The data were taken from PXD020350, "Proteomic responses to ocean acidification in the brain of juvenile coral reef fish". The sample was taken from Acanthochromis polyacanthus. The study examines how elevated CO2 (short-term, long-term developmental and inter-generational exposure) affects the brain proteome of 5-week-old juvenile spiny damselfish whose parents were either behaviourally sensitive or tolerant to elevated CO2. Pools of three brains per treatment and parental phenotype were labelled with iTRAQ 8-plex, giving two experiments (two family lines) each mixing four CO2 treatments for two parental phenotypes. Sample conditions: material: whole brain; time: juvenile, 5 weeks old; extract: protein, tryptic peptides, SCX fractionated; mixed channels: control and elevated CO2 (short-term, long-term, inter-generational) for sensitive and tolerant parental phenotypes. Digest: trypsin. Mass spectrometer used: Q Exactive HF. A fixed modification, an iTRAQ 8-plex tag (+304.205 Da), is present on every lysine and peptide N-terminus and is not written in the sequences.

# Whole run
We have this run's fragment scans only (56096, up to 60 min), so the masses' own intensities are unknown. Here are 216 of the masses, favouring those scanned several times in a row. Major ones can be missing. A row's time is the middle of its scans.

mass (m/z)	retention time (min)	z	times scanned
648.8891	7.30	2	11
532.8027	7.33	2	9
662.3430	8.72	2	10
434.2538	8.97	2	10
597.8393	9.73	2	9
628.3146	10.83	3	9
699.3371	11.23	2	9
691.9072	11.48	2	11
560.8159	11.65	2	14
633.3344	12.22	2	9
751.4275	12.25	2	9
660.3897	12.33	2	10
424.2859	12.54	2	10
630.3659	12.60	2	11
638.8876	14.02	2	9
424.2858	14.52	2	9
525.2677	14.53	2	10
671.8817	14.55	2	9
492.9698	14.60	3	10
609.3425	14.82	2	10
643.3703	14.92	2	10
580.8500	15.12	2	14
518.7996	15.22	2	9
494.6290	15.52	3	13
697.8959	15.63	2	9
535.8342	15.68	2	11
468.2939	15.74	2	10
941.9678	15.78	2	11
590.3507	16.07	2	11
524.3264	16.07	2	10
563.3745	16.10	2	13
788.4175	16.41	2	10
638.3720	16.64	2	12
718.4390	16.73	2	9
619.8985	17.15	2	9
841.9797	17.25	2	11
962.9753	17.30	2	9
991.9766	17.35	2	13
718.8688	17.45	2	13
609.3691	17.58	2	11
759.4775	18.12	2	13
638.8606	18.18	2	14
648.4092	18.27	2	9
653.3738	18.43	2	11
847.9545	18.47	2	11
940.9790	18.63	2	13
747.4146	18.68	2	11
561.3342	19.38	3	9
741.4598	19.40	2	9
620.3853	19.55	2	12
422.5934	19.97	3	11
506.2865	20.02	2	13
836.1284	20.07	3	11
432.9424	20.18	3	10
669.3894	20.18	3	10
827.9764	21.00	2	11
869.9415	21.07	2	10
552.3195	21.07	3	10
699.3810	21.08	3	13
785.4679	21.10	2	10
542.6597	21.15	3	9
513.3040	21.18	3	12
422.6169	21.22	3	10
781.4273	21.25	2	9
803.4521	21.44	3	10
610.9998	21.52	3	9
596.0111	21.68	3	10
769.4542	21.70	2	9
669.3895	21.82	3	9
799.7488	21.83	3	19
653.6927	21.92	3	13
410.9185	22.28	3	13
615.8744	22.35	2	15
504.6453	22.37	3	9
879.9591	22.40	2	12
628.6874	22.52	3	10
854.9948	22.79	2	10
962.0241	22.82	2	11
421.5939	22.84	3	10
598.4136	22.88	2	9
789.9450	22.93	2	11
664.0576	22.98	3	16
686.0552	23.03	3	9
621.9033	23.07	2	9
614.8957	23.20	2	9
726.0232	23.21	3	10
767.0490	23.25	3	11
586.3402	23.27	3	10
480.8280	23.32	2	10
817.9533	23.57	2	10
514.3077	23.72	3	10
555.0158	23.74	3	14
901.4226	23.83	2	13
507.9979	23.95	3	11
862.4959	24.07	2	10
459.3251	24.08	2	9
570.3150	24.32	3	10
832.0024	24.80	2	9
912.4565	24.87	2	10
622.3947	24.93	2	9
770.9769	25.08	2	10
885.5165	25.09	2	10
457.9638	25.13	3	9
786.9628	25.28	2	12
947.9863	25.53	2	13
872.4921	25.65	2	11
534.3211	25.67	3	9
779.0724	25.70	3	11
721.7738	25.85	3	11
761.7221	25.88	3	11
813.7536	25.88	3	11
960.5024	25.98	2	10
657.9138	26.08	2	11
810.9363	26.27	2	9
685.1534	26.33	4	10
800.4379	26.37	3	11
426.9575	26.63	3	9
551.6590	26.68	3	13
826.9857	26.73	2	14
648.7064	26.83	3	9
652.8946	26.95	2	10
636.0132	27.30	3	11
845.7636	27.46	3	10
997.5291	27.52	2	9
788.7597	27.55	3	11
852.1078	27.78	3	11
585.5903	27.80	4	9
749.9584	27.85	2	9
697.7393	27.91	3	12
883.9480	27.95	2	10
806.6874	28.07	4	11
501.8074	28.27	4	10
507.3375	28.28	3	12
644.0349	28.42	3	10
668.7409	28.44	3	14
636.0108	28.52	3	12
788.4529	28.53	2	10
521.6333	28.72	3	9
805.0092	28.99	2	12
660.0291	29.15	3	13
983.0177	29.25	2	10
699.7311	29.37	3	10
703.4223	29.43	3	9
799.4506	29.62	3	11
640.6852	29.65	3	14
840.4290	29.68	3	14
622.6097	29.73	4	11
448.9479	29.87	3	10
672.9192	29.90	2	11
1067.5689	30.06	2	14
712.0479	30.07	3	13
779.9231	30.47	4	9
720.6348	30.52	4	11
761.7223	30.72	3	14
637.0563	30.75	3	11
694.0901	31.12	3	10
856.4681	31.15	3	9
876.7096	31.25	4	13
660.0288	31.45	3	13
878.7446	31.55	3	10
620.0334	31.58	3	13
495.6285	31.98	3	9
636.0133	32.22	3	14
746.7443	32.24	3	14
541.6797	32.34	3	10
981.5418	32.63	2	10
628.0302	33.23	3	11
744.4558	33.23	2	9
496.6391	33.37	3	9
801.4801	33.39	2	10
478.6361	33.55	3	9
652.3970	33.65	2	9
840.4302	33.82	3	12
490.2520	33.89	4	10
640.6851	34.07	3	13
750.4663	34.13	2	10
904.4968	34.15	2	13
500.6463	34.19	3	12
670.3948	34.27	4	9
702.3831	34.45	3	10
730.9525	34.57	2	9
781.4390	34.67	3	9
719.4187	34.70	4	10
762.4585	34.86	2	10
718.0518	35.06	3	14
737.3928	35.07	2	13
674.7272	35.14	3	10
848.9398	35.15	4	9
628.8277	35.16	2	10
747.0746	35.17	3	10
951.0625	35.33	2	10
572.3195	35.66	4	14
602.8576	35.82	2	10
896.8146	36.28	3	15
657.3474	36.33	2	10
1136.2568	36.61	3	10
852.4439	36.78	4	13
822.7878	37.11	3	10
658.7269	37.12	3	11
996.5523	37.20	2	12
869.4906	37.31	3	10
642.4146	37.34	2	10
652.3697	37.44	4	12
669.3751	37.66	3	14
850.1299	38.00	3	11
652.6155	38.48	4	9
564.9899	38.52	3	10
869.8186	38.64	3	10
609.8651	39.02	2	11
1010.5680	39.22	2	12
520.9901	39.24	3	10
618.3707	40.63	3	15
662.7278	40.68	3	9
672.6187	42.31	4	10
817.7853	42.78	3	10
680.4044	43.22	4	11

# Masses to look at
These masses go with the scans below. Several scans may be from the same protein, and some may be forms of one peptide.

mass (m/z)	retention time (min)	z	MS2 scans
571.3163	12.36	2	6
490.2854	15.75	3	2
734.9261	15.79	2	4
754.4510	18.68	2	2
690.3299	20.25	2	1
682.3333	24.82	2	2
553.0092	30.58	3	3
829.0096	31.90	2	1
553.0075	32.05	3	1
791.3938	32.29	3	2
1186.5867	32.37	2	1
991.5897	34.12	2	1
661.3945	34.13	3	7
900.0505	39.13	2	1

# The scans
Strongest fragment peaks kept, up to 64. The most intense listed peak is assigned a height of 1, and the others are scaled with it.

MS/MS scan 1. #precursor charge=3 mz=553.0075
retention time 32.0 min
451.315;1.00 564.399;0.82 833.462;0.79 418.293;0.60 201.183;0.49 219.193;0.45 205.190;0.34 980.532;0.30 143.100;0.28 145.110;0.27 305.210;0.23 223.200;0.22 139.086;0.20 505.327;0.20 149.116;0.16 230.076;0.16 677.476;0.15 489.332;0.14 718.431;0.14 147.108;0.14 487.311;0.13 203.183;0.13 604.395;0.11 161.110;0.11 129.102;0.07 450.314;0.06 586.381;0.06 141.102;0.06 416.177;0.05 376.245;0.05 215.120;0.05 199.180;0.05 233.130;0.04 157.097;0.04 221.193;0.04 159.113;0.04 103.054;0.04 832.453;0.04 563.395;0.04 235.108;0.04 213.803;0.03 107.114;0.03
Ranking: {"LSVNDFIIK": 0.99}
Identified fragments: y1 = 451.315; y2 = 564.399; y3 = 677.476; b1 = 418.293; b2 = 505.327; b3 = 604.395; b4 = 718.431; b5 = 833.462; b6 = 980.532; b2-H2O = 487.311; b3-H2O = 586.381; internal-ND = 230.076; internal-SVND = 416.177; intact tag = 305.210

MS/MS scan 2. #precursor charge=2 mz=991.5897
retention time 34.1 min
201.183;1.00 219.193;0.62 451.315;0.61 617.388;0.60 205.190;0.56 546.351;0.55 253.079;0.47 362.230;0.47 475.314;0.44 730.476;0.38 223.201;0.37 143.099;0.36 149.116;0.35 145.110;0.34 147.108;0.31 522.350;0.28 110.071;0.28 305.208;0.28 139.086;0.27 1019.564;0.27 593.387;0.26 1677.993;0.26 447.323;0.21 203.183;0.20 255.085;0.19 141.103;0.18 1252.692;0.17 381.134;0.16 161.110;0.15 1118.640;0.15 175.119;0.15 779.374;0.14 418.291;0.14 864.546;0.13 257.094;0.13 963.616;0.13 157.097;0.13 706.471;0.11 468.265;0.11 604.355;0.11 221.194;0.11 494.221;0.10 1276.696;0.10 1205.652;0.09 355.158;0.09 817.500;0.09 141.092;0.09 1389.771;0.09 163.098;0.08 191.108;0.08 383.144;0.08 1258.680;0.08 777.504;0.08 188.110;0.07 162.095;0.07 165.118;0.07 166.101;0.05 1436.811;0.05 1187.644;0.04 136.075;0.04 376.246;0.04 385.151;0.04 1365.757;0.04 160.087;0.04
Ranking: {"GLAAISSDVSALAAK": 0.99}
Identified fragments: y1 = 451.315; y2 = 522.350; y3 = 593.387; y4 = 706.471; y5 = 777.504; y6 = 864.546; y7 = 963.616; y10 = 1252.692; y12 = 1436.811; b1 = 362.230; b2 = 475.314; b3 = 546.351; b4 = 617.388; b5 = 730.476; b6 = 817.500; b8 = 1019.564; b9 = 1118.640; b10 = 1205.652; b11 = 1276.696; b12 = 1389.771; b10-H2O = 1187.644; b11-H2O = 1258.680; a2 = 447.323; intact tag = 305.208

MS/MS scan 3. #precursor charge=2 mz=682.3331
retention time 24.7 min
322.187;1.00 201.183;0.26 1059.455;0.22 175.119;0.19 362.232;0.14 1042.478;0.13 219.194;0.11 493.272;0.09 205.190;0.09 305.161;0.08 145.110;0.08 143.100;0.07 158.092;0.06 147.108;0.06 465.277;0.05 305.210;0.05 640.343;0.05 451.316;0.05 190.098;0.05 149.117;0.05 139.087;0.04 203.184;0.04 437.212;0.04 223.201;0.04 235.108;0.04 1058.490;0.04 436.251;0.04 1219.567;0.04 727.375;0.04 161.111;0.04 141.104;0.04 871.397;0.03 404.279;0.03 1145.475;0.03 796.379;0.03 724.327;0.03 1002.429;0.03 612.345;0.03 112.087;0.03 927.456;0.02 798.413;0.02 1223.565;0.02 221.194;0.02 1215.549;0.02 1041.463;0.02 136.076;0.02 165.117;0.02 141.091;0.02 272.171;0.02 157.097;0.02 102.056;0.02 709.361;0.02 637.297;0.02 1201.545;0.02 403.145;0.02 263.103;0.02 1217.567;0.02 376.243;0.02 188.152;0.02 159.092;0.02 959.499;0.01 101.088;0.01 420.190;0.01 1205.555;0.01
Ranking: {"GMFSAEDFR": 0.99}
Identified fragments: y1 = 175.119; y2 = 322.187; y3 = 437.212; y5 = 637.297; y6 = 724.327; y7 = 871.397; y8 = 1002.429; b1 = 362.232; b2 = 493.272; b3 = 640.343; b4 = 727.375; b5 = 798.413; b6 = 927.456; b7 = 1042.478; y1-NH3 = 158.092; y2-NH3 = 305.161; y3-NH3 = 420.190; b4-H2O = 709.361; a2 = 465.277; a3 = 612.345; internal-FS = 235.108; internal-DF = 263.103; internal-SAED = 403.145; immonium E = 102.056; immonium R-NH3 = 112.087; intact tag = 305.210

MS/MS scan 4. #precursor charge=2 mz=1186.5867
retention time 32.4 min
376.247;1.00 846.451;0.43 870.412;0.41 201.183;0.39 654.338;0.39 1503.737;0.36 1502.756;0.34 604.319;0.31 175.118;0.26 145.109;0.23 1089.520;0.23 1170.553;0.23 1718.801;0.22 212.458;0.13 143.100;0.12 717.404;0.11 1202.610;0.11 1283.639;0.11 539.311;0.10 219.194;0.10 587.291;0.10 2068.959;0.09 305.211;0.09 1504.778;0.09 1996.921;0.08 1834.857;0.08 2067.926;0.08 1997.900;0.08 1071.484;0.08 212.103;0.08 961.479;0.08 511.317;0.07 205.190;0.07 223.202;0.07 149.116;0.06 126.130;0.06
Ranking: {"AYDTDGSGVIGADELPNAFR": 0.99}
Identified fragments: y1 = 175.118; y5 = 604.319; y6 = 717.404; y7 = 846.451; y8 = 961.479; y10 = 1089.520; y11 = 1202.610; y15 = 1502.756; y19 = 1996.921; b1 = 376.247; b2 = 539.311; b3 = 654.338; b5 = 870.412; b8 = 1071.484; b9 = 1170.553; b10 = 1283.639; y5-NH3 = 587.291; a2 = 511.317; internal-PN = 212.103; intact tag = 305.211

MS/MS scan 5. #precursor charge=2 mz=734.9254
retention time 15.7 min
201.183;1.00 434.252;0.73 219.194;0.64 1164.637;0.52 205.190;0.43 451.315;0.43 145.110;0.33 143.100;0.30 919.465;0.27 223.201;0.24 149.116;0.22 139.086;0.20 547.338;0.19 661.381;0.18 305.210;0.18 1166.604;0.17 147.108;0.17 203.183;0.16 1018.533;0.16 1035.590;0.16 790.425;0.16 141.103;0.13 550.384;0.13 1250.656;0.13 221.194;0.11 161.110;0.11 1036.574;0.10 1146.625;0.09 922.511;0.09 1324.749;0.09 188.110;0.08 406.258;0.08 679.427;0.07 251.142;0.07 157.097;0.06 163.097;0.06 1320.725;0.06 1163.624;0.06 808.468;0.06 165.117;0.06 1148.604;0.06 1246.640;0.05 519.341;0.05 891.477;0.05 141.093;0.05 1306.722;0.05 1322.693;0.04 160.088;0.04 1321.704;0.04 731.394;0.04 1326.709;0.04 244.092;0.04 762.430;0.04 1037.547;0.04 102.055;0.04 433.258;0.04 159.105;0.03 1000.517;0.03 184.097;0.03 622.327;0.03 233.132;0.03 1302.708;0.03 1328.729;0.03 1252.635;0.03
Ranking: {"ELNEEVK": 0.99}
Identified fragments: y1 = 451.315; y2 = 550.384; y3 = 679.427; y4 = 808.468; y5 = 922.511; y6 = 1035.590; b1 = 434.252; b2 = 547.338; b3 = 661.381; b4 = 790.425; b5 = 919.465; b6 = 1018.533; b6-H2O = 1000.517; a1 = 406.258; a2 = 519.341; a4 = 762.430; immonium E = 102.055; intact tag = 305.210

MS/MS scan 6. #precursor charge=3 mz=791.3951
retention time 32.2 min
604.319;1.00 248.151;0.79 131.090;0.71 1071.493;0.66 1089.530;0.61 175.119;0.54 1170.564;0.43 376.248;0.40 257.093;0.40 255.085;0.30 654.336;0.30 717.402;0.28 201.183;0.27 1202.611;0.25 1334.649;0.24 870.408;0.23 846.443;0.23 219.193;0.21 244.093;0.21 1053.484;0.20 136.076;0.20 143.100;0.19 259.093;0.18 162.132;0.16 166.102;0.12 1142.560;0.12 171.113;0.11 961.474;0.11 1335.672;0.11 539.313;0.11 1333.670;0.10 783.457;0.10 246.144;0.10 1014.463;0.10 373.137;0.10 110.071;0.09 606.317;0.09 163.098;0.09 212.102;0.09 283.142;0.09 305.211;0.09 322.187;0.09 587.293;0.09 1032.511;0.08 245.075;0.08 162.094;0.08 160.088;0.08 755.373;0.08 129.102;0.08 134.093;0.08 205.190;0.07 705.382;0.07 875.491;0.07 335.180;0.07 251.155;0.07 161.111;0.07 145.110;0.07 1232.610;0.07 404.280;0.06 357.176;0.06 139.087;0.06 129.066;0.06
The same neutral mass as scan 4, in a different charge state and at about the same time. The peaks in common include scan 4's b9, y1, y5, y6, y7, y8, y10 and y11.
Ranking: {"AYDTDGSGVIGADELPNAFR": 0.99}
Identified fragments: y1 = 175.119; y2 = 322.187; y5 = 604.319; y6 = 717.402; y7 = 846.443; y8 = 961.474; y9 = 1032.511; y10 = 1089.530; y11 = 1202.611; b1 = 376.248; b2 = 539.313; b3 = 654.336; b5 = 870.408; b7 = 1014.463; b8 = 1071.493; b9 = 1170.564; y5-NH3 = 587.293; b8-H2O = 1053.484; a9 = 1142.560; internal-GA = 129.066; internal-IG = 171.113; internal-PN = 212.102; internal-GAD = 244.093; internal-DE = 245.075; internal-PNA = 283.142; internal-IGAD = 357.176; internal-GADE = 373.137; immonium Y = 136.076; intact tag = 305.211

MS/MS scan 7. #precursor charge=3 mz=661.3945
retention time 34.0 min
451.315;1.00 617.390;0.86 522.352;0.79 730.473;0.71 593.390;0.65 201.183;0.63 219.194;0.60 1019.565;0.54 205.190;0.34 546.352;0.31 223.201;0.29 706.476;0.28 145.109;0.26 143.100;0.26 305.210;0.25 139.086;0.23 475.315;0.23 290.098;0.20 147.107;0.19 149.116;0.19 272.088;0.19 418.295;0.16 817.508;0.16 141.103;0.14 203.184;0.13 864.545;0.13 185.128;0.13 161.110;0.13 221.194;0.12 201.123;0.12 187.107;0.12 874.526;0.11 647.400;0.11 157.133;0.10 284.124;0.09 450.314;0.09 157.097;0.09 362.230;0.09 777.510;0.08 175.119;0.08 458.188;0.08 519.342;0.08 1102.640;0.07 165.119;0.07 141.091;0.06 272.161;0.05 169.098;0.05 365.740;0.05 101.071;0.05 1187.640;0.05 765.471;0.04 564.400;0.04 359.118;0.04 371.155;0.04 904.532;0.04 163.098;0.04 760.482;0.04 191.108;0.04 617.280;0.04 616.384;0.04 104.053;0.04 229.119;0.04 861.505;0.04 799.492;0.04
Same neutral mass as scan 2, in a different charge state and at about the same time. The peaks in common include that scan's b6, b8, y1, y2, y3, y4, y5 and y6.
Ranking: {"GLAAISSDVSALAAK": 0.99}
Identified fragments: y1 = 451.315; y2 = 522.352; y3 = 593.390; y4 = 706.476; y5 = 777.510; y6 = 864.545; b1 = 362.230; b2 = 475.315; b3 = 546.352; b4 = 617.390; b5 = 730.473; b6 = 817.508; b7 = 904.532; b8 = 1019.565; y5-NH3 = 760.482; b6-H2O = 799.492; b10-H2O = 1187.640; internal-LA-CO = 157.133; internal-VS-H2O = 169.098; internal-LA = 185.128; internal-VS = 187.107; internal-IS = 201.123; internal-SSD-H2O = 272.088; internal-AIS = 272.161; internal-SSD = 290.098; intact tag = 305.210
Probably mixed in: LTQLNIDISNIK (3+, m/z 660.74): b2 = 519.342; y2 = 564.400; b3 = 647.400; y4 = 765.471; b5 = 874.526; b7 = 1102.640

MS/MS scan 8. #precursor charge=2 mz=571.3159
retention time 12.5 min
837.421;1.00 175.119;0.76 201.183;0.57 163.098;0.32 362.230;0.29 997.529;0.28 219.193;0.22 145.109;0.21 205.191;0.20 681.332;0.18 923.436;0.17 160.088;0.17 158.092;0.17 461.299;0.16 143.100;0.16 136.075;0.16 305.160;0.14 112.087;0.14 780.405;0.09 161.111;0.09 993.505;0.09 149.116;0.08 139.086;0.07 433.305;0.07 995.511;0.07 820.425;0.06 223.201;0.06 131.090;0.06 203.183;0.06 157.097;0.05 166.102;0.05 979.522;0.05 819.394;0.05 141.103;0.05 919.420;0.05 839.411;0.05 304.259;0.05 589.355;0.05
Ranking: no confident match

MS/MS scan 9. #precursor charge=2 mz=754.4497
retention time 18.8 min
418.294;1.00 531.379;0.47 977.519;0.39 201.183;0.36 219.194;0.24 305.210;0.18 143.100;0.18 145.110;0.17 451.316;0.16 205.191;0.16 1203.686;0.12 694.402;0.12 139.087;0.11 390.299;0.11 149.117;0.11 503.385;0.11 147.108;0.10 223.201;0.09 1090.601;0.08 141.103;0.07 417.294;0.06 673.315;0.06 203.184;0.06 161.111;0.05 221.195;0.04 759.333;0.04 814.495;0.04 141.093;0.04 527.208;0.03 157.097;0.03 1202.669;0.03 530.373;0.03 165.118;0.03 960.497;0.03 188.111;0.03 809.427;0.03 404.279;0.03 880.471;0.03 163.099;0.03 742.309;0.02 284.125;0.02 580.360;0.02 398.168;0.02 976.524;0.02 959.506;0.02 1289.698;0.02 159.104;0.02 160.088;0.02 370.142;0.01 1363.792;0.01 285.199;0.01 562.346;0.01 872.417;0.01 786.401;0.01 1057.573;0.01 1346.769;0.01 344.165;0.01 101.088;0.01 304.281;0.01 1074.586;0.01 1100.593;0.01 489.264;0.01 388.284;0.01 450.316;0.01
Ranking: {"LIPADNEK": 0.99}
Identified fragments: y1 = 451.316; y2 = 580.360; y3 = 694.402; y4 = 809.427; y5 = 880.471; y6 = 977.519; y6++ = 489.264; y7 = 1090.601; b1 = 418.294; b2 = 531.379; b5 = 814.495; b7 = 1057.573; y2-H2O = 562.346; y6-H2O = 959.506; y6-NH3 = 960.497; a1 = 390.299; a2 = 503.385; internal-PAD = 284.125; internal-PADN = 398.168; internal-PADNE = 527.208; intact tag = 305.210

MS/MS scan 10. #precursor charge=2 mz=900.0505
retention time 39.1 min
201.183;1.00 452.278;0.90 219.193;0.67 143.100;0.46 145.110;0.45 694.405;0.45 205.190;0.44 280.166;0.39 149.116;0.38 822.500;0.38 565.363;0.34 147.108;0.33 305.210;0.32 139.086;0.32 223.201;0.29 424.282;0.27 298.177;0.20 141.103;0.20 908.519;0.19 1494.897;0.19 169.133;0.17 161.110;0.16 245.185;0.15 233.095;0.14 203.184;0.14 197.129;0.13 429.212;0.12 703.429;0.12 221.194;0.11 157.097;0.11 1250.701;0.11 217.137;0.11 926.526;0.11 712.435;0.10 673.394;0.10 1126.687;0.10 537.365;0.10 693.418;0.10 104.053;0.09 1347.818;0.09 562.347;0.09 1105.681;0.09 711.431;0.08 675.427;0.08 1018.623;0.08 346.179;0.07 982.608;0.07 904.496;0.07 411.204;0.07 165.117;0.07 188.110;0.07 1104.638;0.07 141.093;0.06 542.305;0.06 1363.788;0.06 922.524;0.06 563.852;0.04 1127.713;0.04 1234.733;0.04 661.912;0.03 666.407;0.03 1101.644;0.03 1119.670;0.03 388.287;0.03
Ranking: {"FLEKPVTMLL": 0.99}
Identified fragments: y2 = 245.185; y6 = 673.394; y7 = 1105.681; y8 = 1234.733; y9 = 1347.818; b1 = 452.278; b2 = 565.363; b3 = 694.405; b4 = 1126.687; b6++ = 661.912; b7++ = 712.435; b7-H2O++ = 703.429; a1 = 424.282; a2 = 537.365; a3 = 666.407; internal-PVT-H2O = 280.166; internal-PVT = 298.177; internal-TML = 346.179; internal-PVTM = 429.212; internal-LEK = 675.427; immonium M = 104.053; intact tag = 305.210

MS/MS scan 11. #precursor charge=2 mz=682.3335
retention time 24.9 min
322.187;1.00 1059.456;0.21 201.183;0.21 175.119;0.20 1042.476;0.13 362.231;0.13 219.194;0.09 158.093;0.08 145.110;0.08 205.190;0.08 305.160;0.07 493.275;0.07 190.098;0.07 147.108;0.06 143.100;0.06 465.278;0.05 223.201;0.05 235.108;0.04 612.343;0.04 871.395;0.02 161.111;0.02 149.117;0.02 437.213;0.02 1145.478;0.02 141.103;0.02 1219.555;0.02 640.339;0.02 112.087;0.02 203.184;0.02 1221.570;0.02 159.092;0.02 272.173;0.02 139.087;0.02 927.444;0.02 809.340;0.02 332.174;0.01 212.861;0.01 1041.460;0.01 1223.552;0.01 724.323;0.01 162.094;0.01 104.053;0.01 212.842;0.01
The same precursor as scan 3 and at about the same time. Shared peaks include that scan's b3, b6, b7, y1, y2, y3, y6 and y7.
Ranking: {"GMFSAEDFR": 0.99}
Identified fragments: y1 = 175.119; y2 = 322.187; y3 = 437.213; y6 = 724.323; y7 = 871.395; b1 = 362.231; b2 = 493.275; b3 = 640.339; b6 = 927.444; b7 = 1042.476; y1-NH3 = 158.093; y2-NH3 = 305.160; a2 = 465.278; a3 = 612.343; internal-FS = 235.108; immonium M = 104.053; immonium R-NH3 = 112.087

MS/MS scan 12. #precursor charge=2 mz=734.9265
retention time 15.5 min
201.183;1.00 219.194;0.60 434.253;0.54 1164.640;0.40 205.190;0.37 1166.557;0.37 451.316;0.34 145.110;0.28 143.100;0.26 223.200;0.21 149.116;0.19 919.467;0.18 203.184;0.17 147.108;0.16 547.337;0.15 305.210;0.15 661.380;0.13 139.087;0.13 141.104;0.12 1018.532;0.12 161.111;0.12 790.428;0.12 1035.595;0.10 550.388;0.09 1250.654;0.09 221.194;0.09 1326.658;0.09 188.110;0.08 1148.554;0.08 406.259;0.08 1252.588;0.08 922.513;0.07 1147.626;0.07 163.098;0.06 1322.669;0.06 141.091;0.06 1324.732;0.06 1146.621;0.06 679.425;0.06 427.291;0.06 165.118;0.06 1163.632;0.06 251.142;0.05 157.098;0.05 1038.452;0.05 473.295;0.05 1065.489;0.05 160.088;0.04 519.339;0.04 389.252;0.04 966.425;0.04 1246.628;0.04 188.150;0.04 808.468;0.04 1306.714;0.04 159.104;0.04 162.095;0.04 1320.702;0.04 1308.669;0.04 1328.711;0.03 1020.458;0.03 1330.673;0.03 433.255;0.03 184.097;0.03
The same precursor as scan 5 and at about the same time. The peaks in common include scan 5's b5, b6, y1, y2, y3, y4, y5 and y6.
Ranking: {"ELNEEVK": 0.99}
Identified fragments: y1 = 451.316; y2 = 550.388; y3 = 679.425; y4 = 808.468; y5 = 922.513; y6 = 1035.595; b1 = 434.253; b2 = 547.337; b3 = 661.380; b4 = 790.428; b5 = 919.467; b6 = 1018.532; a1 = 406.259; a2 = 519.339; intact tag = 305.210

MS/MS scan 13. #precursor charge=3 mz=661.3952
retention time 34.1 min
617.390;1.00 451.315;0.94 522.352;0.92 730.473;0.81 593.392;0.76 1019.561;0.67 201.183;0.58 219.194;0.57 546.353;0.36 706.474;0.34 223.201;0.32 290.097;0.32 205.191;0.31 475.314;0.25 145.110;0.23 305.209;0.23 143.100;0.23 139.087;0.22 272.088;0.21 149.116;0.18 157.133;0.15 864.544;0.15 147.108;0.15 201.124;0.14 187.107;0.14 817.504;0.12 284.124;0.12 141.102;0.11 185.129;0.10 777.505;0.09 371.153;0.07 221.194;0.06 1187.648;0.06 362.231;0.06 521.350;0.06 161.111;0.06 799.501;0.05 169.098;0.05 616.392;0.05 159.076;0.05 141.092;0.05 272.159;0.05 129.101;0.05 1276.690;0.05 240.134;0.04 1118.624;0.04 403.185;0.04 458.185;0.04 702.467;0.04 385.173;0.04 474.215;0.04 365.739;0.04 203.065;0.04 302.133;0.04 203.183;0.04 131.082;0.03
The same neutral mass as scan 2, at another charge and at about the same time. Shared peaks include scan 2's b9, b11, y1, y2, y3, y4, y5 and y6.
Ranking: {"GLAAISSDVSALAAK": 0.99}
Identified fragments: y1 = 451.315; y2 = 522.352; y3 = 593.392; y4 = 706.474; y5 = 777.505; y6 = 864.544; b1 = 362.231; b2 = 475.314; b3 = 546.353; b4 = 617.390; b5 = 730.473; b6 = 817.504; b8 = 1019.561; b9 = 1118.624; b11 = 1276.690; b6-H2O = 799.501; b10-H2O = 1187.648; internal-SA-CO = 131.082; internal-SA = 159.076; internal-VS-H2O = 169.098; internal-VS = 187.107; internal-IS = 201.124; internal-SD = 203.065; internal-SSD-H2O = 272.088; internal-AIS = 272.159; internal-SDV-H2O = 284.124; internal-SSD = 290.097; internal-SDV = 302.133; intact tag = 305.209

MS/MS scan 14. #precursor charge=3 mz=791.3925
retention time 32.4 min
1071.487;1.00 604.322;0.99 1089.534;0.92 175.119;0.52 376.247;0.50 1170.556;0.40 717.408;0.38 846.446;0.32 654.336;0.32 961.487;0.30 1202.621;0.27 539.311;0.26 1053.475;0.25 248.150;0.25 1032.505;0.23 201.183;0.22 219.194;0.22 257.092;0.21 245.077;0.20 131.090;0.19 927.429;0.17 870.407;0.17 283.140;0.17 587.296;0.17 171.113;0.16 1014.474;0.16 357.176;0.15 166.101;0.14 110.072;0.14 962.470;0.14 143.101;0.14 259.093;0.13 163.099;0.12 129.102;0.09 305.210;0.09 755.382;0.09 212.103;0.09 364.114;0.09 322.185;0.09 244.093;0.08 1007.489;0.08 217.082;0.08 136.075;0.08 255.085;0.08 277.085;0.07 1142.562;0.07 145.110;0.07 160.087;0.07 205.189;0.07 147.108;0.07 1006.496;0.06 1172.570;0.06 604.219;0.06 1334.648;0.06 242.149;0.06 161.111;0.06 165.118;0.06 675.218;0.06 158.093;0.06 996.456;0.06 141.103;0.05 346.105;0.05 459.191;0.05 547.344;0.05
Same neutral mass as scan 4, in a different charge state and at about the same time. Recurring here: scan 4's b9, y1, y5, y6, y7, y8, y10 and y11.
Ranking: {"AYDTDGSGVIGADELPNAFR": 0.99}
Identified fragments: y1 = 175.119; y2 = 322.185; y5 = 604.322; y6 = 717.408; y7 = 846.446; y8 = 961.487; y9 = 1032.505; y10 = 1089.534; y11 = 1202.621; b1 = 376.247; b2 = 539.311; b3 = 654.336; b4 = 755.382; b5 = 870.407; b6 = 927.429; b7 = 1014.474; b8 = 1071.487; b9 = 1170.556; y1-NH3 = 158.093; y5-NH3 = 587.296; b7-H2O = 996.456; b8-H2O = 1053.475; a9 = 1142.562; internal-IG = 171.113; internal-PN = 212.103; internal-DT = 217.082; internal-IGA = 242.149; internal-GAD = 244.093; internal-DE = 245.077; internal-PNA = 283.140; internal-IGAD = 357.176; immonium Y = 136.075; intact tag = 305.210

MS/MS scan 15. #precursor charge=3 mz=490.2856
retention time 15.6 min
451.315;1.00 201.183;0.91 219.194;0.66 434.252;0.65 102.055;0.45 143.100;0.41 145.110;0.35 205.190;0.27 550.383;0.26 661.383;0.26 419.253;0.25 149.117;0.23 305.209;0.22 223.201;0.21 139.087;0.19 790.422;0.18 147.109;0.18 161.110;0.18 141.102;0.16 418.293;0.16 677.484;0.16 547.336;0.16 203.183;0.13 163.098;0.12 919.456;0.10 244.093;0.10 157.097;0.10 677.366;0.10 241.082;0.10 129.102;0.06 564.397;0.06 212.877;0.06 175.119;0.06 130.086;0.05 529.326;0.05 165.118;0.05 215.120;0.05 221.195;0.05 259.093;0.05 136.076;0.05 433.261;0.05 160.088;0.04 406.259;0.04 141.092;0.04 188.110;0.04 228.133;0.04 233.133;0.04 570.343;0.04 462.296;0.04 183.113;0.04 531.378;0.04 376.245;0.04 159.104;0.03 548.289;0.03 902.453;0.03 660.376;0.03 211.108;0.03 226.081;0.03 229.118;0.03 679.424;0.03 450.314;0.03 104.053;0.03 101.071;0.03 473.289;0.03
Same neutral mass as scan 5, at another charge and at about the same time. Recurring here: scan 5's b1, b2, b3, b4, b5, y1, y2 and y3.
Ranking: {"ELNEEVK": 0.95}
Identified fragments: y1 = 451.315; y2 = 550.383; y3 = 679.424; b1 = 434.252; b2 = 547.336; b3 = 661.383; b4 = 790.422; b5 = 919.456; b2-H2O = 529.326; a1 = 406.259; immonium E = 102.055; intact tag = 305.209

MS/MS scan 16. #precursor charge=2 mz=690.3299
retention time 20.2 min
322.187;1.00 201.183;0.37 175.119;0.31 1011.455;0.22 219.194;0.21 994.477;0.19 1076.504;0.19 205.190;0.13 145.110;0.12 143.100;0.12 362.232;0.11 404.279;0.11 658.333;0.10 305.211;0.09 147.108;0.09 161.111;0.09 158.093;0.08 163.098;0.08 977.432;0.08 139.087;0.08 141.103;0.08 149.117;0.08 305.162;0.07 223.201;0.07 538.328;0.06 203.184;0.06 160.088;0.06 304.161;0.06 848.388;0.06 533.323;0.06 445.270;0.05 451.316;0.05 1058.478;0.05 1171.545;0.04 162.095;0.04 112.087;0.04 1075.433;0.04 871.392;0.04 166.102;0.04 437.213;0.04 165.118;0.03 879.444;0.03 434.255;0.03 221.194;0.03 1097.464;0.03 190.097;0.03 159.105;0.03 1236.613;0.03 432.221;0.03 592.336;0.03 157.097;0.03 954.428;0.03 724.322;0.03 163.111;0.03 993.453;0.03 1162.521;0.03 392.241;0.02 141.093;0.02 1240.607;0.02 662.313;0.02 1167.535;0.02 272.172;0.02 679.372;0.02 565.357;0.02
Against scan 11, this peptide measures about 15.99 Da heavier. Recurring here: that scan's b1, y1, y2, y3, y6 and y7. Shifted by that mass: scan 11's b7 to 1058.478.
Ranking: {"GM[Oxidation]FSAEDFR": 0.99}
Identified fragments: y1 = 175.119; y2 = 322.187; y3 = 437.213; y6 = 724.322; y7 = 871.392; b1 = 362.232; b7 = 1058.478; y1-NH3 = 158.093; y2-NH3 = 305.162; y8-CH4SO = 954.428; b2-CH4SO = 445.270; b3-CH4SO = 592.336; b4-CH4SO = 679.372; b6-CH4SO = 879.444; b7-CH4SO = 994.477; precursor-CH4SO++ = 658.333; immonium R-NH3 = 112.087; intact tag = 305.211

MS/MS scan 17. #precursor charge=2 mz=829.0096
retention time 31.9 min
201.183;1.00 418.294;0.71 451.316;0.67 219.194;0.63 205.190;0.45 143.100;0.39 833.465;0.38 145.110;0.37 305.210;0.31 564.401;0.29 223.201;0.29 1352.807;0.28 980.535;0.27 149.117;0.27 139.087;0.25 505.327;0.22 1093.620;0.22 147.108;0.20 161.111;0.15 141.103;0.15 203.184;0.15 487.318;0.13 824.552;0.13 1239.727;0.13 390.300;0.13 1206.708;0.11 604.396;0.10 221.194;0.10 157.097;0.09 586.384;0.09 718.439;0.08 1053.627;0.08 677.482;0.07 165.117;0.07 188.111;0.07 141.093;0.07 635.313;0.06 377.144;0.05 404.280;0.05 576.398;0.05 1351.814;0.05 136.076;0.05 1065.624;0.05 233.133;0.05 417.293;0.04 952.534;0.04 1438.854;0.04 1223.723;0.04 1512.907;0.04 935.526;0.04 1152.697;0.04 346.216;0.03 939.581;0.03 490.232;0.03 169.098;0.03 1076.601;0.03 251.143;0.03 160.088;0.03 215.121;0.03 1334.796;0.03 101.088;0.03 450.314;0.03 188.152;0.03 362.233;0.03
Same neutral mass as scan 1, in a different charge state and at about the same time. Shared peaks include that scan's b2, b3, b4, b5, b6, y1, y2 and y3.
Ranking: {"LSVNDFIIK": 0.99}
Identified fragments: y1 = 451.316; y2 = 564.401; y3 = 677.482; y4 = 824.552; y5 = 939.581; y6 = 1053.627; y7 = 1152.697; y8 = 1239.727; b1 = 418.294; b2 = 505.327; b3 = 604.396; b4 = 718.439; b5 = 833.465; b6 = 980.535; b7 = 1093.620; b8 = 1206.708; b2-H2O = 487.318; b3-H2O = 586.384; b7-NH3 = 1076.601; a1 = 390.300; a3 = 576.398; a6 = 952.534; a7 = 1065.624; internal-NDF = 377.144; internal-NDFI = 490.232; intact tag = 305.210

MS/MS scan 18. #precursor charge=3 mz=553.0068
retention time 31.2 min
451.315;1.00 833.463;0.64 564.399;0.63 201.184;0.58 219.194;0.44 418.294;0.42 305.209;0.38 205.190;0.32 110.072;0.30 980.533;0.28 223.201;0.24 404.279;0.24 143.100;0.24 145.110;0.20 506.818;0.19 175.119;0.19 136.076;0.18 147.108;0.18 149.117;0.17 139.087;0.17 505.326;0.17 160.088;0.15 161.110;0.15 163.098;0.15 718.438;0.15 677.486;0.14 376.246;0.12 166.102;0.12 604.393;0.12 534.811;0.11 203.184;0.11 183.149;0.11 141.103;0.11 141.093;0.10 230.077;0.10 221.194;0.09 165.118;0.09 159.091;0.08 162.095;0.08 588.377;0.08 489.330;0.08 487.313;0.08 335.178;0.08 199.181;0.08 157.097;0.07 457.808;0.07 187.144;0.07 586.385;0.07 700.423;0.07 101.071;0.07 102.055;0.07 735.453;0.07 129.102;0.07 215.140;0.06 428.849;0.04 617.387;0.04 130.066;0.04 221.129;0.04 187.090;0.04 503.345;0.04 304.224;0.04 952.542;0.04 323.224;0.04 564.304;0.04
The same precursor as scan 1. Shared peaks include that scan's b2, b3, b4, b5, b6, y1, y2 and y3.
Ranking: {"LSVNDFIIK": 0.99}
Identified fragments: y1 = 451.315; y2 = 564.399; y3 = 677.486; b1 = 418.294; b2 = 505.326; b3 = 604.393; b4 = 718.438; b5 = 833.463; b6 = 980.533; b2-H2O = 487.313; b3-H2O = 586.385; b4-H2O = 700.423; a6 = 952.542; intact tag = 305.209

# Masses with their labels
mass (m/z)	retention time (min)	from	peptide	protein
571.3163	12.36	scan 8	no label	-
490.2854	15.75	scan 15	ELNEEVK	Acetyltransferase component of pyruvate dehydrogenase complex (A0A3Q1ESQ8)
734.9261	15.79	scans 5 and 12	ELNEEVK	Acetyltransferase component of pyruvate dehydrogenase complex (A0A3Q1ESQ8)
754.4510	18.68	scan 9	LIPADNEK	Acetyltransferase component of pyruvate dehydrogenase complex (A0A3Q1ESQ8)
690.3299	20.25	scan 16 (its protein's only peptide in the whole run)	GM[Oxidation]FSAEDFR	V-ATPase 14 kDa subunit (A0A3Q1GVQ2) (rests on one peptide)
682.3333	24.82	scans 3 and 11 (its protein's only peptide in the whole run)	GMFSAEDFR	V-ATPase 14 kDa subunit (A0A3Q1GVQ2) (rests on one peptide)
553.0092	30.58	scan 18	LSVNDFIIK	Acetyltransferase component of pyruvate dehydrogenase complex (A0A3Q1ESQ8)
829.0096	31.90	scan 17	LSVNDFIIK	Acetyltransferase component of pyruvate dehydrogenase complex (A0A3Q1ESQ8)
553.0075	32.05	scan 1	LSVNDFIIK	Acetyltransferase component of pyruvate dehydrogenase complex (A0A3Q1ESQ8)
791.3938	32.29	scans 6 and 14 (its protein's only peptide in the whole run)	AYDTDGSGVIGADELPNAFR	Calpain, small subunit 1 a (A0A3Q1EBZ6) (rests on one peptide)
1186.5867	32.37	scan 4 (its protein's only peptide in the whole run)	AYDTDGSGVIGADELPNAFR	Calpain, small subunit 1 a (A0A3Q1EBZ6) (rests on one peptide)
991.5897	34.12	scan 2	GLAAISSDVSALAAK	Acetyltransferase component of pyruvate dehydrogenase complex (A0A3Q1ESQ8)
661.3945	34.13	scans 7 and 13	GLAAISSDVSALAAK	Acetyltransferase component of pyruvate dehydrogenase complex (A0A3Q1ESQ8)
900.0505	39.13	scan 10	FLEKPVTMLL	Acetyltransferase component of pyruvate dehydrogenase complex (A0A3Q1ESQ8)

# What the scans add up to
- Scans 1, 2, 5, 7, 9, 10, 12, 13, 15, 17 and 18: 5 peptides of Acetyltransferase component of pyruvate dehydrogenase complex (A0A3Q1ESQ8). These scans cover residues 461-467, 473-481, 532-546, 596-603 and 637-646 of its 646 residues.